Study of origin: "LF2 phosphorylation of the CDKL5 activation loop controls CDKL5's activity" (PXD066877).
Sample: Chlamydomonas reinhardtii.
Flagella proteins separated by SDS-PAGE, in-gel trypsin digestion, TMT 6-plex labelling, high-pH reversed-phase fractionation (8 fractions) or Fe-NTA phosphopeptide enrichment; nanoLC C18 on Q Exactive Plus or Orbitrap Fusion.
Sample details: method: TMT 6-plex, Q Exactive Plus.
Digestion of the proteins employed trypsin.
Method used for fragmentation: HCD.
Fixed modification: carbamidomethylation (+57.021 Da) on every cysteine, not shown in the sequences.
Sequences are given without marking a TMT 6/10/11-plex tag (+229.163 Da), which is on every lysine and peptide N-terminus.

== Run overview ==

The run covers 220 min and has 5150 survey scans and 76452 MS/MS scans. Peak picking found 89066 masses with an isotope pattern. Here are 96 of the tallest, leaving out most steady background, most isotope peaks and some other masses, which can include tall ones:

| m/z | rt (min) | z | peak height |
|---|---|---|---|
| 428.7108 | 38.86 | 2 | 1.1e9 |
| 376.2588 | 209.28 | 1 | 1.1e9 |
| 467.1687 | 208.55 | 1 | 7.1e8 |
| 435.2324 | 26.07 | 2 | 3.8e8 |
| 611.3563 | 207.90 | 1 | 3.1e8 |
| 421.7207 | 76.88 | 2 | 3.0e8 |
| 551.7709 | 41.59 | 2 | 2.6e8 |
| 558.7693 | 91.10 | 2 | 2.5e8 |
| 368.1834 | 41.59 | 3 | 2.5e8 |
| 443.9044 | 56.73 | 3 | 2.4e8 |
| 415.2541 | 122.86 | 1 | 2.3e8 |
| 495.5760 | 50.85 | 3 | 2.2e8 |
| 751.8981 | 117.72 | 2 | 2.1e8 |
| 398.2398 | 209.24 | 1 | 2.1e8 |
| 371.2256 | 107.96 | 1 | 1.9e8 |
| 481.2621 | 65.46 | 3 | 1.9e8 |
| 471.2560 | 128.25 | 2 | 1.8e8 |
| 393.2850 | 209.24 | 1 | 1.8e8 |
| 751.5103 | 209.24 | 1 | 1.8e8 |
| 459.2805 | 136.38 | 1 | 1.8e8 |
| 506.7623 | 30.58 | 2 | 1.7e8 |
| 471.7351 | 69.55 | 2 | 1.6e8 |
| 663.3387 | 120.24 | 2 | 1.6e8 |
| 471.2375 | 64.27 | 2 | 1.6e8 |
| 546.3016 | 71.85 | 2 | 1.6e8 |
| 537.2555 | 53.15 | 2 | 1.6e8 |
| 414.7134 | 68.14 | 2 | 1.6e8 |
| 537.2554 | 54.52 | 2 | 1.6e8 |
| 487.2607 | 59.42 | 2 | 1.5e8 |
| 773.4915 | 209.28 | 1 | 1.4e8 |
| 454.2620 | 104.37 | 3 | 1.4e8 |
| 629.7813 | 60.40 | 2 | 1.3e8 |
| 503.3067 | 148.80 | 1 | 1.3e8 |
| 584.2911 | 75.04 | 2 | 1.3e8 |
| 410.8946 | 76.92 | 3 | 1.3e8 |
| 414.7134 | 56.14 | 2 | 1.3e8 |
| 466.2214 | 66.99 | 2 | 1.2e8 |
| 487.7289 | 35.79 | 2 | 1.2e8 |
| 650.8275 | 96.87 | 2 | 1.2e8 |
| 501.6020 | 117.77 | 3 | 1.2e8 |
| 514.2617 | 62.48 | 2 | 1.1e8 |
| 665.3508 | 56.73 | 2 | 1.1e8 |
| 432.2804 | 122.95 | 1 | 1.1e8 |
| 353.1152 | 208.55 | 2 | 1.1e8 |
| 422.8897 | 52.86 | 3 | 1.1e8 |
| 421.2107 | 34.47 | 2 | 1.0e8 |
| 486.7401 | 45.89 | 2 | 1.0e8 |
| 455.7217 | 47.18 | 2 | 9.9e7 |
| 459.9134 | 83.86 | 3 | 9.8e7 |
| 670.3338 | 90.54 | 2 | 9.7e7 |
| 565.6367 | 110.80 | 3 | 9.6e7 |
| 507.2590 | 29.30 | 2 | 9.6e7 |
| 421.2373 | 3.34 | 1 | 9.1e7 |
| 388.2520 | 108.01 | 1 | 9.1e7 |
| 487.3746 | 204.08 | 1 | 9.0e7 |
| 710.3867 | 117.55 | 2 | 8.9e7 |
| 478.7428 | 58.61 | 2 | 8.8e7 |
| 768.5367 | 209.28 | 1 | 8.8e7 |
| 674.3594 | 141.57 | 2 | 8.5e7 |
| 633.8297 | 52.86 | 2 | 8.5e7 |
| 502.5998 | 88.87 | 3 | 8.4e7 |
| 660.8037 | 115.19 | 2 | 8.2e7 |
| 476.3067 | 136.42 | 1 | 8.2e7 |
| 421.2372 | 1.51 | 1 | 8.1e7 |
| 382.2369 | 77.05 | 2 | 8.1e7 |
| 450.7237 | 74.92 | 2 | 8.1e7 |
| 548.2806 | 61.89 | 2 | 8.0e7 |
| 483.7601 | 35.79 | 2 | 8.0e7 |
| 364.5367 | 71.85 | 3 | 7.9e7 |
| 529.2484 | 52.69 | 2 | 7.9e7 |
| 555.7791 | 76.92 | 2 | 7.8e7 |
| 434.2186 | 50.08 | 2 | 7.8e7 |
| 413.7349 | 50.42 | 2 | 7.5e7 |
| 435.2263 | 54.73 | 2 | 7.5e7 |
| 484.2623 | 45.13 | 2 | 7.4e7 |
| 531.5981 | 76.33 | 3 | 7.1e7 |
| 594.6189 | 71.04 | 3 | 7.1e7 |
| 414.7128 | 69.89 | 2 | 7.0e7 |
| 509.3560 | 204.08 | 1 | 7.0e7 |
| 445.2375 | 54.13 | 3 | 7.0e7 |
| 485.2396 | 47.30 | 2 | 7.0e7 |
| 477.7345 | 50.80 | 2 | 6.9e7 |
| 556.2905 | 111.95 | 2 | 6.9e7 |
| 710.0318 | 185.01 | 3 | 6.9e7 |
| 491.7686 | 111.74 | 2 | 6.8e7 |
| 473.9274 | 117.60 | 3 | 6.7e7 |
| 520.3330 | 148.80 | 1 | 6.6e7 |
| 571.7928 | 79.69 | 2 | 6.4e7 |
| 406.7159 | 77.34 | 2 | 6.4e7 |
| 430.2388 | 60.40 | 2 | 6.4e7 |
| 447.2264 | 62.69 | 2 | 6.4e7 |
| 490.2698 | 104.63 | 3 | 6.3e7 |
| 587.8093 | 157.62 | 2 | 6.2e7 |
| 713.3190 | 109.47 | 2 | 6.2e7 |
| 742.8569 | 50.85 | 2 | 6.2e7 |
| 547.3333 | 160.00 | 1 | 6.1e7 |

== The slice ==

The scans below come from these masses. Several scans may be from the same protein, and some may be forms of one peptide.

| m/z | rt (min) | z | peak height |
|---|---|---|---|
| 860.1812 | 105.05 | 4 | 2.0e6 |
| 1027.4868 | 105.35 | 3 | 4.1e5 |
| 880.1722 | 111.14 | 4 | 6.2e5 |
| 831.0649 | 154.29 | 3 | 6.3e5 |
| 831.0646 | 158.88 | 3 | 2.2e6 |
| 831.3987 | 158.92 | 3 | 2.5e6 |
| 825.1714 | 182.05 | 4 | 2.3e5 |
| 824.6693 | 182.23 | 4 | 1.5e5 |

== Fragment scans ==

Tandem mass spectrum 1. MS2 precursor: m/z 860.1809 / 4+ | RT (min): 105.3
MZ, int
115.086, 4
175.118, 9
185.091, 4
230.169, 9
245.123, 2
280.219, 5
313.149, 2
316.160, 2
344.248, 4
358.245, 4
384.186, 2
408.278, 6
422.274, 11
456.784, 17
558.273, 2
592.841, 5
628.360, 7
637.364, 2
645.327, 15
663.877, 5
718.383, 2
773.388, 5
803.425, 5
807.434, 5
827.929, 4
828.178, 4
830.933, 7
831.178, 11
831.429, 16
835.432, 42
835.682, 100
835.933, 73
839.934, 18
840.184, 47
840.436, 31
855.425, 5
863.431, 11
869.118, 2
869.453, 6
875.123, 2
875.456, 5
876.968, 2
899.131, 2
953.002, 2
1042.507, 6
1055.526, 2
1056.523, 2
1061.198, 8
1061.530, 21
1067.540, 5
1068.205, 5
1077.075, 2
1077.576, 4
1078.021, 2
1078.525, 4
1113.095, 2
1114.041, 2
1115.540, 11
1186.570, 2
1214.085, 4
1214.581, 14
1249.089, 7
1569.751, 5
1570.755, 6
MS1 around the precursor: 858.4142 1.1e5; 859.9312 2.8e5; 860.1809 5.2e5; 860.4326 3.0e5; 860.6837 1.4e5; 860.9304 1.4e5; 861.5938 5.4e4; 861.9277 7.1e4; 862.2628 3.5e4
Peptide matches: {"KQQS(+79.97)GGSAAAATDRPQASAPSASGAPSGAASR at M+1": "85%"}
Source protein: Uncharacterized protein (CHLRE_06g308650v5, A0A2K3DRI4)
Interpreted peaks:
ion	m/z
y_1	175.118
y_7	645.327
y_9	773.388
y_13	1115.540
y_13^2	558.273
y_14	1186.570
y_18	1569.751
y_19^2	863.431
y_23^2	1042.507
y_24^2	1078.021
y_28^2	1214.085
b_2^2	358.245
b_3^2	422.274
y_2-NH3	245.123
y_3-NH3	316.160
b_4-H3PO4^2	456.784
b_8-H3PO4^2	592.841
b_9-H3PO4^2	628.360
b_10-H3PO4^2	663.877
b_13-H3PO4^2	807.434
b_18-H3PO4^2	1077.075
parent-H3PO4^4	835.432
parent-H2O^4	855.425
SGAP internal	313.149
PQAS internal	384.186
tag ion	230.169
parent-H3PO4^4 isotope	835.682
parent-H3PO4^4 2nd isotope	835.933
b_18-H3PO4^2 isotope	1077.576
y_24^2 isotope	1078.525
y_28^2 isotope	1214.581
y_18 isotope	1570.755

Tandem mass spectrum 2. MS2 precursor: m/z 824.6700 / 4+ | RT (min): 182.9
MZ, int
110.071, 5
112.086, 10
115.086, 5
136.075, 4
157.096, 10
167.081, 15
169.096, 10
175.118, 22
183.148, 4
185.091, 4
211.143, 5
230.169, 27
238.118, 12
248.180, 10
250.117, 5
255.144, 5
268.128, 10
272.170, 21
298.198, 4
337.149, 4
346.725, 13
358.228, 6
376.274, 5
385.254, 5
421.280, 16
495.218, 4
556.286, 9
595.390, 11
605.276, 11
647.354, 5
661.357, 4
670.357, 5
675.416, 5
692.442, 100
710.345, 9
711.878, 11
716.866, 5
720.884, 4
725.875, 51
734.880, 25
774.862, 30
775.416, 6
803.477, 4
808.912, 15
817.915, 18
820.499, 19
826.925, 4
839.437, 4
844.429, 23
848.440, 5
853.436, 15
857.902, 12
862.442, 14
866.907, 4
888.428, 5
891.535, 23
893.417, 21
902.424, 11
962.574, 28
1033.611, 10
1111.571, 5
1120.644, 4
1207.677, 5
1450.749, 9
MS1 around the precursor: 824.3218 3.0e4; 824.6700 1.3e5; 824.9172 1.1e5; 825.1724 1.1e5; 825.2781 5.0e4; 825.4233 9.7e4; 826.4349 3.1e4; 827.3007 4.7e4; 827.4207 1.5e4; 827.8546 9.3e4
Peptide matches: {"QGSRPGS(+79.97)TEPLEPSAPSTSSAAAQPPLLPR": "40%", "QGS(+79.97)RPGSTEPLEPSAPSTSSAAAQPPLLPR": "35%", "QGSRPGST(+79.97)EPLEPSAPSTSSAAAQPPLLPR": "20%"}
Source protein: Uncharacterized protein (CHLRE_06g308650v5, A0A2K3DRI4)
Interpreted peaks (best match):
ion	m/z
y_1	175.118
y_2	272.170
y_3	385.254
y_5	595.390
y_5^2	298.198
y_6	692.442
y_6^2	346.725
y_7	820.499
y_8	891.535
y_9	962.574
y_10	1033.611
y_11	1120.644
y_12	1207.677
b_1	358.228
b_9^2	605.276
b_11^2	710.345
b_12^2	774.862
b_14^2	866.907
b_15^2	902.424
y_2-NH3	255.144
y_6-NH3	675.416
y_7-NH3	803.477
b_9-H3PO4	1111.571
b_9-H3PO4^2	556.286
b_11-H3PO4^2	661.357
b_12-H3PO4	1450.749
b_12-H3PO4^2	725.875
b_14-H3PO4^2	817.915
b_14-H2O^2	857.902
b_15-H3PO4^2	853.436
b_15-H2O^2	893.417
PS-CO internal	157.096
PS-H2O internal	167.081
AP internal	169.096
PL-CO internal	183.148
PS internal	185.091
PL internal	211.143
PPLL internal	421.280
immonium R-NH3	112.086
tag ion	230.169

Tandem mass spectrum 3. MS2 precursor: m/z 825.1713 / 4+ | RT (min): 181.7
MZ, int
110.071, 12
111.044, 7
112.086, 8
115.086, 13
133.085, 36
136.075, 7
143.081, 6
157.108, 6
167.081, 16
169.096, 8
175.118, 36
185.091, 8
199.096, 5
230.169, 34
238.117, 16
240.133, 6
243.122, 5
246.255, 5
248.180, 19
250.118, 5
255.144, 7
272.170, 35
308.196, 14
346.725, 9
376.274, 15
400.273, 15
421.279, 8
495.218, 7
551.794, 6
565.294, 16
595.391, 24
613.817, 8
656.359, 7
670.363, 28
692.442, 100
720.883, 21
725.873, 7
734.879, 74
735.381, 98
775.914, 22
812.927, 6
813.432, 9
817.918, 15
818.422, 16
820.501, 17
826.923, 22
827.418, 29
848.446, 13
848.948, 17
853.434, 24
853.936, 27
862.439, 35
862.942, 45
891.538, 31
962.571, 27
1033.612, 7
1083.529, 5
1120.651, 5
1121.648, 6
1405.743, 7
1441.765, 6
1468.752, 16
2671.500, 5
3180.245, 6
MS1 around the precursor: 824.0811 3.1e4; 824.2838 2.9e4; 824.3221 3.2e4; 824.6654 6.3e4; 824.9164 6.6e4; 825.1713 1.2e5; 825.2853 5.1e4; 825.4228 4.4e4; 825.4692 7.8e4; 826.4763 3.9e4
Peptide matches: {"QGSRPGSTEPLEPSAPSTS(+79.97)SAAAQPPLLPR at M+2": "40%", "QGSRPGSTEPLEPSAPS(+79.97)TSSAAAQPPLLPR at M+2": "20%", "QGSRPGSTEPLEPSAPST(+79.97)SSAAAQPPLLPR at M+2": "20%", "QGSRPGSTEPLEPS(+79.97)APSTSSAAAQPPLLPR at M+2": "10%"}
Source protein: Uncharacterized protein (CHLRE_06g308650v5, A0A2K3DRI4)
Interpreted peaks (best match):
ion	m/z
y_1	175.118
y_2	272.170
y_5	595.391
y_6	692.442
y_6^2	346.725
y_7	820.501
y_8	891.538
y_9	962.571
y_10	1033.612
y_11	1120.651
b_9^2	565.294
b_10^2	613.817
b_11^2	670.363
b_12	1468.752
b_12^2	734.879
b_14^2	826.923
b_15^2	862.439
y_1-H2O	157.108
y_2-NH3	255.144
b_12-H2O^2	725.873
b_14-H2O^2	817.918
b_15-H2O^2	853.434
AA-CO internal	115.086
AA internal	143.081
PS-H2O internal	167.081
AP internal	169.096
PS internal	185.091
PPL internal	308.196
PPLL internal	421.279
immonium R-NH3	112.086
tag ion	230.169
b_12^2 isotope	735.381
b_14-H2O^2 isotope	818.422
b_14^2 isotope	827.418
b_15-H2O^2 isotope	853.936
b_15^2 isotope	862.942
y_11 isotope	1121.648

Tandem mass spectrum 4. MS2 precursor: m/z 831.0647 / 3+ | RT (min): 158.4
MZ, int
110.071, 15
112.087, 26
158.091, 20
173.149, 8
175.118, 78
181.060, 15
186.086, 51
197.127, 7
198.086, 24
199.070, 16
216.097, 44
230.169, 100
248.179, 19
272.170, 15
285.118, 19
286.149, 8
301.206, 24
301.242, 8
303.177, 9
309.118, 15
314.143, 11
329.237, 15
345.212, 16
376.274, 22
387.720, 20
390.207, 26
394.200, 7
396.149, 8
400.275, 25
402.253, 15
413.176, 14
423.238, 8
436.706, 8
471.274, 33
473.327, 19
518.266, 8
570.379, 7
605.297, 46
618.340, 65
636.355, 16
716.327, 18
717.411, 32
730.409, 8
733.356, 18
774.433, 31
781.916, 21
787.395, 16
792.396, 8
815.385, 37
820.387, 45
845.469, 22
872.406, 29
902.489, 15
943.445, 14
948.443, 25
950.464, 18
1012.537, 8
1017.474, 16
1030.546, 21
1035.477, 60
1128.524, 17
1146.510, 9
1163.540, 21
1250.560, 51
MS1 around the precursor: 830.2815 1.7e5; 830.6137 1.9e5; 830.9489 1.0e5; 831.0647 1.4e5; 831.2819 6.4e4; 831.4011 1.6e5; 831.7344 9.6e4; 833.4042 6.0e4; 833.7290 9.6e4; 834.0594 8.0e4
Peptide matches: {"ATS(+79.97)FVGAGQLSQSQSQSQSQR": "95%"}
Source protein: Uncharacterized protein (CHLRE_06g308650v5, A0A2K3DRI4)
Interpreted peaks:
ion	m/z
y_1	175.118
y_2	303.177
y_3	390.207
y_4	518.266
y_5	605.297
y_6	733.356
y_7	820.387
y_8	948.443
y_9	1035.477
y_10	1163.540
y_11	1250.560
b_1	301.206
b_2	402.253
b_5	815.385
b_6	872.406
b_7	943.445
b_9	1128.524
y_1-NH3	158.091
y_2-NH3	286.149
y_9-H2O	1017.474
y_10-NH3	1146.510
b_3-H3PO4	471.274
b_4-H3PO4	618.340
b_5-H3PO4	717.411
b_6-H3PO4	774.433
b_7-H3PO4	845.469
b_8-H3PO4	902.489
b_9-H3PO4	1030.546
a_5	787.395
GQ internal	186.086
SQ-H2O internal	198.086
SQ internal	216.097
GAGQ internal	314.143
immonium R-NH3	112.087
tag ion	230.169

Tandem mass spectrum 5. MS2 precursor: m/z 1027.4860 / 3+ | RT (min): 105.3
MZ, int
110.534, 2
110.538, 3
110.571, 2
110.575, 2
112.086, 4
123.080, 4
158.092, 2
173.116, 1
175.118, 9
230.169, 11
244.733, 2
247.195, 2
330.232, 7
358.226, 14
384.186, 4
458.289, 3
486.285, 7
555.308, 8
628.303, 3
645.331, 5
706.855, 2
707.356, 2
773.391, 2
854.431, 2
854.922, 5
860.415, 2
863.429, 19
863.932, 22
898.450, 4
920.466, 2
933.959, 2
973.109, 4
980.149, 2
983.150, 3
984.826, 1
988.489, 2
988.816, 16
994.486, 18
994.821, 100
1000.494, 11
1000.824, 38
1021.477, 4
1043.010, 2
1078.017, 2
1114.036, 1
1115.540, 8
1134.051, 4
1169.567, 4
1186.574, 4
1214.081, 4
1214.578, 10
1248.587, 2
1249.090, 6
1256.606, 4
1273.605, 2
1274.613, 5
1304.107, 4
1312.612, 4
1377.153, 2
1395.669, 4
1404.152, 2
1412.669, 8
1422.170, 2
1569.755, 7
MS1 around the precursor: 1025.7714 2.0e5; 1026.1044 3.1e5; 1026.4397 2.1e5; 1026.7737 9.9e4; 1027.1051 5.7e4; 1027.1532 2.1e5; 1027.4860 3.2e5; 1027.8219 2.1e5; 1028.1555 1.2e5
Peptide matches: {"QQS(+79.97)GGSAAAATDRPQASAPSASGAPSGAASR at M+1": "85%"}
Source protein: Uncharacterized protein (CHLRE_06g308650v5, A0A2K3DRI4)
Interpreted peaks:
ion	m/z
y_1	175.118
y_7	645.331
y_9	773.391
y_10	860.415
y_13	1115.540
y_14	1186.574
y_15	1273.605
y_18	1569.755
y_19^2	863.429
y_24^2	1078.017
y_28^2	1214.081
b_1	358.226
b_2	486.285
y_1-NH3	158.092
y_7-NH3	628.303
y_19-H2O^2	854.431
y_29-H3PO4^2	1248.587
y_30-H3PO4^2	1312.612
b_3-H3PO4	555.308
b_8-H3PO4	898.450
b_12-H3PO4	1256.606
b_13-H3PO4^2	706.855
b_16-H3PO4^2	854.922
b_18-H3PO4^2	933.959
a_1	330.232
a_2	458.289
parent-H3PO4^3	994.486
parent-NH3^3	1021.477
PQAS internal	384.186
immonium R-NH3	112.086
tag ion	230.169
b_13-H3PO4^2 isotope	707.356
y_19^2 isotope	863.932
parent-H3PO4^3 isotope	994.821
y_28^2 isotope	1214.578
y_29-H3PO4^2 isotope	1249.090
y_15 isotope	1274.613

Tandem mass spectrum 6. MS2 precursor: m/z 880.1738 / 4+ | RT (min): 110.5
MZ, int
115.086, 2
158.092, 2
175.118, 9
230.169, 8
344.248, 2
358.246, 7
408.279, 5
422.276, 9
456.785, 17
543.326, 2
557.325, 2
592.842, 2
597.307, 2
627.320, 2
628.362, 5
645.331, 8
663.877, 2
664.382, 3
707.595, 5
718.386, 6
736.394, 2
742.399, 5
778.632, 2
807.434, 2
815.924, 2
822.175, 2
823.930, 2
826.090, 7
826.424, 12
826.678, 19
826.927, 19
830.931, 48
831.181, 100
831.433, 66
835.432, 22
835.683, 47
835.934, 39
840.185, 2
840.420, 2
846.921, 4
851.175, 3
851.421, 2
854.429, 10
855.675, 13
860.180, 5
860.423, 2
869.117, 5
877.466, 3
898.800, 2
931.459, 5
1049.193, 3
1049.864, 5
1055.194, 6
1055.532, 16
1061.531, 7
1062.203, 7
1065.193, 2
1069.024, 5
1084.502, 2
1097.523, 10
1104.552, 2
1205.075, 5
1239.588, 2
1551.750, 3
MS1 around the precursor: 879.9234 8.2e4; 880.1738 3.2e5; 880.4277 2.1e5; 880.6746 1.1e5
Peptide matches: {"KQQS(+79.97)GGSAAAATDRPQASAPS(+79.97)ASGAPSGAASR at M+1": "65%", "KQQS(+79.97)GGSAAAATDRPQAS(+79.97)APSASGAPSGAASR at M+1": "20%"}
Source protein: Uncharacterized protein (CHLRE_06g308650v5, A0A2K3DRI4)
Interpreted peaks (best match):
ion	m/z
y_1	175.118
y_7	645.331
y_10	860.423
y_11	931.459
b_2^2	358.246
b_3^2	422.276
y_1-NH3	158.092
y_7-H2O	627.320
y_13-H3PO4	1097.523
y_18-H3PO4	1551.750
y_19-H3PO4^2	854.429
y_24-H3PO4^2	1069.024
y_28-H3PO4^2	1205.075
b_4-H3PO4^2	456.785
b_7-H3PO4^2	557.325
b_7-H2O^2	597.307
b_8-H3PO4^2	592.842
b_9-H3PO4^2	628.362
b_10-H3PO4^2	663.877
b_13-H3PO4^2	807.434
tag ion	230.169
b_10-H3PO4^2 isotope	664.382

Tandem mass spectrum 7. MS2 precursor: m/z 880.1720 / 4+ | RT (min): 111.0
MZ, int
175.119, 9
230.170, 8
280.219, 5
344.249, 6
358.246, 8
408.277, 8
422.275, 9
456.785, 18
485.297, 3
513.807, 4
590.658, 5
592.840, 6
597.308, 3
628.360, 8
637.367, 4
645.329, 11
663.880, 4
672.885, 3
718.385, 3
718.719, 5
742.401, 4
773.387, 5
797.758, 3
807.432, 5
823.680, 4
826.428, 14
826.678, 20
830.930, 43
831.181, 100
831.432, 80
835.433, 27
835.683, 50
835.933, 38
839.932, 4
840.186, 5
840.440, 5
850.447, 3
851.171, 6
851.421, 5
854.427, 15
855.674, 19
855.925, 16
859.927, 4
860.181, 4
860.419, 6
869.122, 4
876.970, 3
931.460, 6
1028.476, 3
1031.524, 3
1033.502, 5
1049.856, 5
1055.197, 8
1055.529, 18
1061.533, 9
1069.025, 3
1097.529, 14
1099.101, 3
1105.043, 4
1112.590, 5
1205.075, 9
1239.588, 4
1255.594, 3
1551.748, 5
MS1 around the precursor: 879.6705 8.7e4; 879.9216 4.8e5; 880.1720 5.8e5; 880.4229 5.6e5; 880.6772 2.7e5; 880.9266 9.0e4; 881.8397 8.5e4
Peptide matches: {"KQQS(+79.97)GGSAAAATDRPQASAPS(+79.97)ASGAPSGAASR at M+1": "98%"}
Source protein: Uncharacterized protein (CHLRE_06g308650v5, A0A2K3DRI4)
Interpreted peaks:
ion	m/z
y_1	175.119
y_7	645.329
y_9	773.387
y_10	860.419
y_11	931.460
b_2^2	358.246
b_3^2	422.275
y_13-H3PO4	1097.529
y_15-H3PO4	1255.594
y_18-H3PO4	1551.748
y_19-H3PO4^2	854.427
y_23-H3PO4^2	1033.502
y_24-H3PO4^2	1069.025
y_28-H3PO4^2	1205.075
b_4-H3PO4^2	456.785
b_5-H3PO4^2	485.297
b_6-H3PO4^2	513.807
b_7-H2O^2	597.308
b_8-H3PO4^2	592.840
b_9-H3PO4^2	628.360
b_10-H3PO4^2	663.880
b_13-H3PO4^2	807.432
b_19-H3PO4^2	1112.590
tag ion	230.170

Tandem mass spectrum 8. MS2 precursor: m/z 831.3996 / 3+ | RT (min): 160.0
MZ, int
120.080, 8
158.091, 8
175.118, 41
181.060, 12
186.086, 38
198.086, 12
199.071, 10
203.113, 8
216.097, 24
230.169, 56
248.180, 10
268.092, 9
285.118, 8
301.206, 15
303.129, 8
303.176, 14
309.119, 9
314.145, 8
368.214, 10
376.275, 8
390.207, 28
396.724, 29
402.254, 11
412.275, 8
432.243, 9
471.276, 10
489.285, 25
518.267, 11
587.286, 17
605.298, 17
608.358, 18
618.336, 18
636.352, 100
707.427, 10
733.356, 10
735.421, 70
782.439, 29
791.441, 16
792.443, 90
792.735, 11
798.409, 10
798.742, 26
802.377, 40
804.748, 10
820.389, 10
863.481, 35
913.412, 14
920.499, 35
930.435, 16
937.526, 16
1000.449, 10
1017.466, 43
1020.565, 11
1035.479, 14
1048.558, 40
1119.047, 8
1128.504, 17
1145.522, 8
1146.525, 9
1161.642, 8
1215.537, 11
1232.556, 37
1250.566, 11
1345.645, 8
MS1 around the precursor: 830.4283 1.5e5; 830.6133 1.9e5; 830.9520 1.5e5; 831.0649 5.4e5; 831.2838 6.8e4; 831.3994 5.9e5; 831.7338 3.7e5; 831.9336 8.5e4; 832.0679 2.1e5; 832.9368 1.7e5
Peptide matches: {"ATSFVGAGQLSQSQS(+79.97)QSQSQR at M+1": "75%", "ATSFVGAGQLS(+79.97)QSQSQSQSQR at M+1": "10%", "ATSFVGAGQLSQSQSQS(+79.97)QSQR at M+1": "5%", "ATSFVGAGQLSQS(+79.97)QSQSQSQR at M+1": "5%"}
Source protein: Uncharacterized protein (CHLRE_06g308650v5, A0A2K3DRI4)
Interpreted peaks (best match):
ion	m/z
y_1	175.118
y_2	303.176
y_3	390.207
y_4	518.267
y_5	605.298
y_6	733.356
b_1	301.206
b_2	402.254
b_3	489.285
b_4	636.352
b_5	735.421
b_6	792.443
b_7	863.481
b_8	920.499
b_9	1048.558
b_10	1161.642
y_1-NH3	158.091
y_5-H2O	587.286
y_7-H3PO4	802.377
y_8-H3PO4	930.435
y_9-H3PO4	1017.466
y_10-H3PO4	1145.522
y_11-H3PO4	1232.556
y_12-H3PO4	1345.645
b_3-H2O	471.276
b_4-H2O	618.336
a_4	608.358
a_5	707.427
a_9	1020.565
parent-H3PO4^3	798.409
GQ internal	186.086
SQ-H2O internal	198.086
SQ internal	216.097
SQS-H2O internal	285.118
SQS internal	303.129
GAGQ internal	314.145
immonium F	120.080
tag ion	230.169
parent-H3PO4^3 isotope	798.742
y_10-H3PO4 isotope	1146.525

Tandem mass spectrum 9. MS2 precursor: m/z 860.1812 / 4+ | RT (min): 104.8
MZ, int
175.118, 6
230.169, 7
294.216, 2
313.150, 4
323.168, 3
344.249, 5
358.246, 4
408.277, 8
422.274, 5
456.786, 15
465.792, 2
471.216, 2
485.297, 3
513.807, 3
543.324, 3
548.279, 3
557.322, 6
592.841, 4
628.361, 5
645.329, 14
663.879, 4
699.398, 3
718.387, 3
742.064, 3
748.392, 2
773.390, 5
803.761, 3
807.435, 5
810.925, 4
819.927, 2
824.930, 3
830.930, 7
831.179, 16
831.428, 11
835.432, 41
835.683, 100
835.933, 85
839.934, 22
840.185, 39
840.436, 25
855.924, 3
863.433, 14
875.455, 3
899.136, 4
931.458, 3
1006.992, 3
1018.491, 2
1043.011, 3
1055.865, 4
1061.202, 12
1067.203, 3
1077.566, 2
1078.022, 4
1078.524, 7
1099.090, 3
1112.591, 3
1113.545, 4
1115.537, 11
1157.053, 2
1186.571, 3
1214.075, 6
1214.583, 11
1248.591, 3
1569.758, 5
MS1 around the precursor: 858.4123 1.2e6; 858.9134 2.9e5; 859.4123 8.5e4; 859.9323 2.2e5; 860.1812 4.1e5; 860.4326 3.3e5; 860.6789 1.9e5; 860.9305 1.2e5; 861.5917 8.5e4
Peptide matches: {"KQQS(+79.97)GGSAAAATDRPQASAPSASGAPSGAASR at M+1": "98%"}
Source protein: Uncharacterized protein (CHLRE_06g308650v5, A0A2K3DRI4)
Interpreted peaks:
ion	m/z
y_1	175.118
y_6	548.279
y_7	645.329
y_7^2	323.168
y_9	773.390
y_11	931.458
y_12	1018.491
y_13	1115.537
y_14	1186.571
y_18	1569.758
y_19^2	863.433
y_22^2	1006.992
y_24^2	1078.022
y_25^2	1113.545
y_26^2	1157.053
y_28^2	1214.075
b_1^2	294.216
b_2^2	358.246
b_3^2	422.274
b_11^2	748.392
y_29-H3PO4^2	1248.591
b_4-H3PO4^2	456.786
b_5-H3PO4^2	485.297
b_6-H3PO4^2	513.807
b_7-H3PO4^2	557.322
b_8-H3PO4^2	592.841
b_9-H3PO4^2	628.361
b_10-H3PO4^2	663.879
b_11-H3PO4^2	699.398
b_13-H3PO4^2	807.435
b_19-H3PO4^2	1112.591
parent-H3PO4^4	835.432
SGAP internal	313.150
PSASGA internal	471.216
tag ion	230.169
parent-H3PO4^4 isotope	835.683
parent-H3PO4^4 2nd isotope	835.933
y_24^2 isotope	1078.524
y_28^2 isotope	1214.583

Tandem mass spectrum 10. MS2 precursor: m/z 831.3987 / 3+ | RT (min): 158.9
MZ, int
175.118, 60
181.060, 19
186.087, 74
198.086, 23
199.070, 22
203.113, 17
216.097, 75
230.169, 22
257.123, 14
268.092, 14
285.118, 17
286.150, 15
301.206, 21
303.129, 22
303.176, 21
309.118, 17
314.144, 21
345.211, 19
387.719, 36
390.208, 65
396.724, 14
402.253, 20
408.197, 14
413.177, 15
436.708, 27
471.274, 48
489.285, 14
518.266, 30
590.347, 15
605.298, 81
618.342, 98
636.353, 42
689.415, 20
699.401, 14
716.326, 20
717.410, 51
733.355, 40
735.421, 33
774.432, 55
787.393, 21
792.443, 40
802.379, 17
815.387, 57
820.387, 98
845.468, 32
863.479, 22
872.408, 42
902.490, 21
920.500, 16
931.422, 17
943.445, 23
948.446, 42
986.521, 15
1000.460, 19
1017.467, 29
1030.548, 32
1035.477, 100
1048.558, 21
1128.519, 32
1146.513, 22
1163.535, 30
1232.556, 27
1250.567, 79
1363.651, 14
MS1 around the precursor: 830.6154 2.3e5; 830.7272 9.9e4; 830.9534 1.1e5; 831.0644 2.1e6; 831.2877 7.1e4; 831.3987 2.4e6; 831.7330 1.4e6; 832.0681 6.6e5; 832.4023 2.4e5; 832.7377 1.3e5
Peptide matches: {"ATS(+79.97)FVGAGQLSQSQSQSQSQR at M+1": "95%"}
Source protein: Uncharacterized protein (CHLRE_06g308650v5, A0A2K3DRI4)
Interpreted peaks:
ion	m/z
y_1	175.118
y_2	303.176
y_3	390.208
y_4	518.266
y_5	605.298
y_6	733.355
y_7	820.387
y_8	948.446
y_9	1035.477
y_10	1163.535
y_11	1250.567
y_12	1363.651
b_1	301.206
b_2	402.253
b_4	716.326
b_5	815.387
b_6	872.408
b_7	943.445
b_8	1000.460
b_9	1128.519
y_2-NH3	286.150
y_7-H2O	802.379
y_8-NH3	931.422
y_9-H2O	1017.467
y_10-NH3	1146.513
y_11-H2O	1232.556
b_3-H3PO4	471.274
b_4-H3PO4	618.342
b_5-H3PO4	717.410
b_6-H3PO4	774.432
b_7-H3PO4	845.468
b_8-H3PO4	902.490
b_9-H3PO4	1030.548
a_5	787.393
GQ internal	186.087
SQ-H2O internal	198.086
SQ internal	216.097
AGQ internal	257.123
SQS-H2O internal	285.118
SQS internal	303.129
GAGQ internal	314.144
tag ion	230.169

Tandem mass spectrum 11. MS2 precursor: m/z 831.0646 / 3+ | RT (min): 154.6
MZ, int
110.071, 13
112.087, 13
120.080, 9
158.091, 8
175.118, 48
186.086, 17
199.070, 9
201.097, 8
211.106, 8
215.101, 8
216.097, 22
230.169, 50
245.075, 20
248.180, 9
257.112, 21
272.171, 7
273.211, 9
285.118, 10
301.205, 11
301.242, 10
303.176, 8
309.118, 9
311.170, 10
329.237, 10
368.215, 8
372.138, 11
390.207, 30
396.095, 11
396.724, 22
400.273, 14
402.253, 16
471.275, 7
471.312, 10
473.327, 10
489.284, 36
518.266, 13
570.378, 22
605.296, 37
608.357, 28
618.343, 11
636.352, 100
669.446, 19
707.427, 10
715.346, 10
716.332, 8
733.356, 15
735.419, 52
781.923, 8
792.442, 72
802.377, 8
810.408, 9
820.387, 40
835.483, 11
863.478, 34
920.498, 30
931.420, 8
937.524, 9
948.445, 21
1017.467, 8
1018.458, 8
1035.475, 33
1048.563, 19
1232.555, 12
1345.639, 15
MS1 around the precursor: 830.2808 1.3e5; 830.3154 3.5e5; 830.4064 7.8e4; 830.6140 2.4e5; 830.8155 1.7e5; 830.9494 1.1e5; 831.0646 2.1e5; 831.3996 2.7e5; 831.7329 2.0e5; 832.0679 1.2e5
The same precursor as scan 4, but 4 min earlier. A modification may sit on another residue here, which would move the fragments between the two sites. Recurring here: scan 4's y_2, y_3, y_4, y_5, y_6, y_7, y_8 and y_9.
Peptide matches: {"ATSFVGAGQLS(+79.97)QSQSQSQSQR": "90%", "ATSFVGAGQLSQS(+79.97)QSQSQSQR": "5%"}
Source protein: Uncharacterized protein (CHLRE_06g308650v5, A0A2K3DRI4)
Interpreted peaks (best match):
ion	m/z
y_1	175.118
y_2	303.176
y_3	390.207
y_4	518.266
y_5	605.296
y_6	733.356
y_7	820.387
y_8	948.445
y_9	1035.475
b_1	301.205
b_2	402.253
b_3	489.284
b_4	636.352
b_5	735.419
b_6	792.442
b_7	863.478
b_8	920.498
b_9	1048.563
y_1-NH3	158.091
y_6-H2O	715.346
y_6-NH3	716.332
y_7-H2O	802.377
y_8-NH3	931.420
y_9-H2O	1017.467
y_9-NH3	1018.458
y_11-H3PO4	1232.555
y_12-H3PO4	1345.639
b_3-H2O	471.275
b_4-H2O	618.343
a_1	273.211
a_4	608.357
a_5	707.427
a_7	835.483
GQ internal	186.086
QS internal	216.097
immonium R-NH3	112.087
immonium F	120.080
tag ion	230.169

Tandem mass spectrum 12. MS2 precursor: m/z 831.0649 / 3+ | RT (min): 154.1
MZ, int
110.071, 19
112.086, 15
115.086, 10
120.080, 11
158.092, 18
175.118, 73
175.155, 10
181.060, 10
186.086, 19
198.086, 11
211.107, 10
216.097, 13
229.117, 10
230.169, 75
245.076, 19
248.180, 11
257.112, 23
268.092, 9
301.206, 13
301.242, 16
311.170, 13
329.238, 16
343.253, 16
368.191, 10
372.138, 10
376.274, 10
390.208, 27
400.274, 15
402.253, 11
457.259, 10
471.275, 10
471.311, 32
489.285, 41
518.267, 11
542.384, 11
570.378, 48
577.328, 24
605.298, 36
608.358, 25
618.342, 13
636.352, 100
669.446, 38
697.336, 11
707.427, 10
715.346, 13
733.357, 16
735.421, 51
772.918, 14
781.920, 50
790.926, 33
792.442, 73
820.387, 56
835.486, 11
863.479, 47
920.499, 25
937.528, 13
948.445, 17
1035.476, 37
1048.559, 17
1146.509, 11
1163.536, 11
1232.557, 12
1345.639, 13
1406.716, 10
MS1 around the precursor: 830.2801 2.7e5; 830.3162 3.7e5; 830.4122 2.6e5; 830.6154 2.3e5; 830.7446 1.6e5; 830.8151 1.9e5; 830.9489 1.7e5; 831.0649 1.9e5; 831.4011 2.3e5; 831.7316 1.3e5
The same precursor as scan 4, but 4 min earlier. A modification may sit on another residue here, which would move the fragments between the two sites. Shared peaks include scan 4's y_3, y_4, y_5, y_6, y_7, y_8, y_9 and y_10.
Peptide matches: {"ATSFVGAGQLS(+79.97)QSQSQSQSQR": "99%"}
Source protein: Uncharacterized protein (CHLRE_06g308650v5, A0A2K3DRI4)
Interpreted peaks:
ion	m/z
y_1	175.118
y_3	390.208
y_4	518.267
y_5	605.298
y_6	733.357
y_7	820.387
y_8	948.445
y_9	1035.476
y_10	1163.536
b_1	301.206
b_2	402.253
b_3	489.285
b_4	636.352
b_5	735.421
b_6	792.442
b_7	863.479
b_8	920.499
b_9	1048.559
y_1-NH3	158.092
y_6-H2O	715.346
y_10-NH3	1146.509
y_11-H3PO4	1232.557
y_12-H3PO4	1345.639
b_3-H2O	471.275
b_4-H2O	618.342
a_4	608.358
a_5	707.427
a_7	835.486
GQ internal	186.086
QS-H2O internal	198.086
QS internal	216.097
immonium R-NH3	112.086
immonium F	120.080
tag ion	230.169

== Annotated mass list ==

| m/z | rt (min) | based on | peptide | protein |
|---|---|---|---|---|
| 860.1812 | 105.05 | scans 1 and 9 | KQQS(+79.97)GGSAAAATDRPQASAPSASGAPSGAASR at M+1 | Uncharacterized protein (A0A2K3DRI4) |
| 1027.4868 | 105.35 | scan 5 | QQS(+79.97)GGSAAAATDRPQASAPSASGAPSGAASR at M+1 | Uncharacterized protein (A0A2K3DRI4) |
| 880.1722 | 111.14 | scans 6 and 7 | KQQS(+79.97)GGSAAAATDRPQASAPS(+79.97)ASGAPSGAASR at M+1 | Uncharacterized protein (A0A2K3DRI4) |
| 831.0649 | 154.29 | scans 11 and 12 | ATSFVGAGQLS(+79.97)QSQSQSQSQR | Uncharacterized protein (A0A2K3DRI4) |
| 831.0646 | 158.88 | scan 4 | ATS(+79.97)FVGAGQLSQSQSQSQSQR | Uncharacterized protein (A0A2K3DRI4) |
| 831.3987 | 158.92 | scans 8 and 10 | ATS(+79.97)FVGAGQLSQSQSQSQSQR at M+1 | Uncharacterized protein (A0A2K3DRI4) |
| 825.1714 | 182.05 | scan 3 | QGSRPGSTEPLEPSAPSTS(+79.97)SAAAQPPLLPR at M+2 (site uncertain) | Uncharacterized protein (A0A2K3DRI4) |
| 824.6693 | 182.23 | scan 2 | QGSRPGS(+79.97)TEPLEPSAPSTSSAAAQPPLLPR (site uncertain) | Uncharacterized protein (A0A2K3DRI4) |

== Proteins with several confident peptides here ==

- Scans 1, 2, 3, 4, 5, 6, 7, 8, 9, 10, 11 and 12: 4 peptides of Uncharacterized protein (CHLRE_06g308650v5, A0A2K3DRI4). These scans cover residues 362-444 of its 940 residues.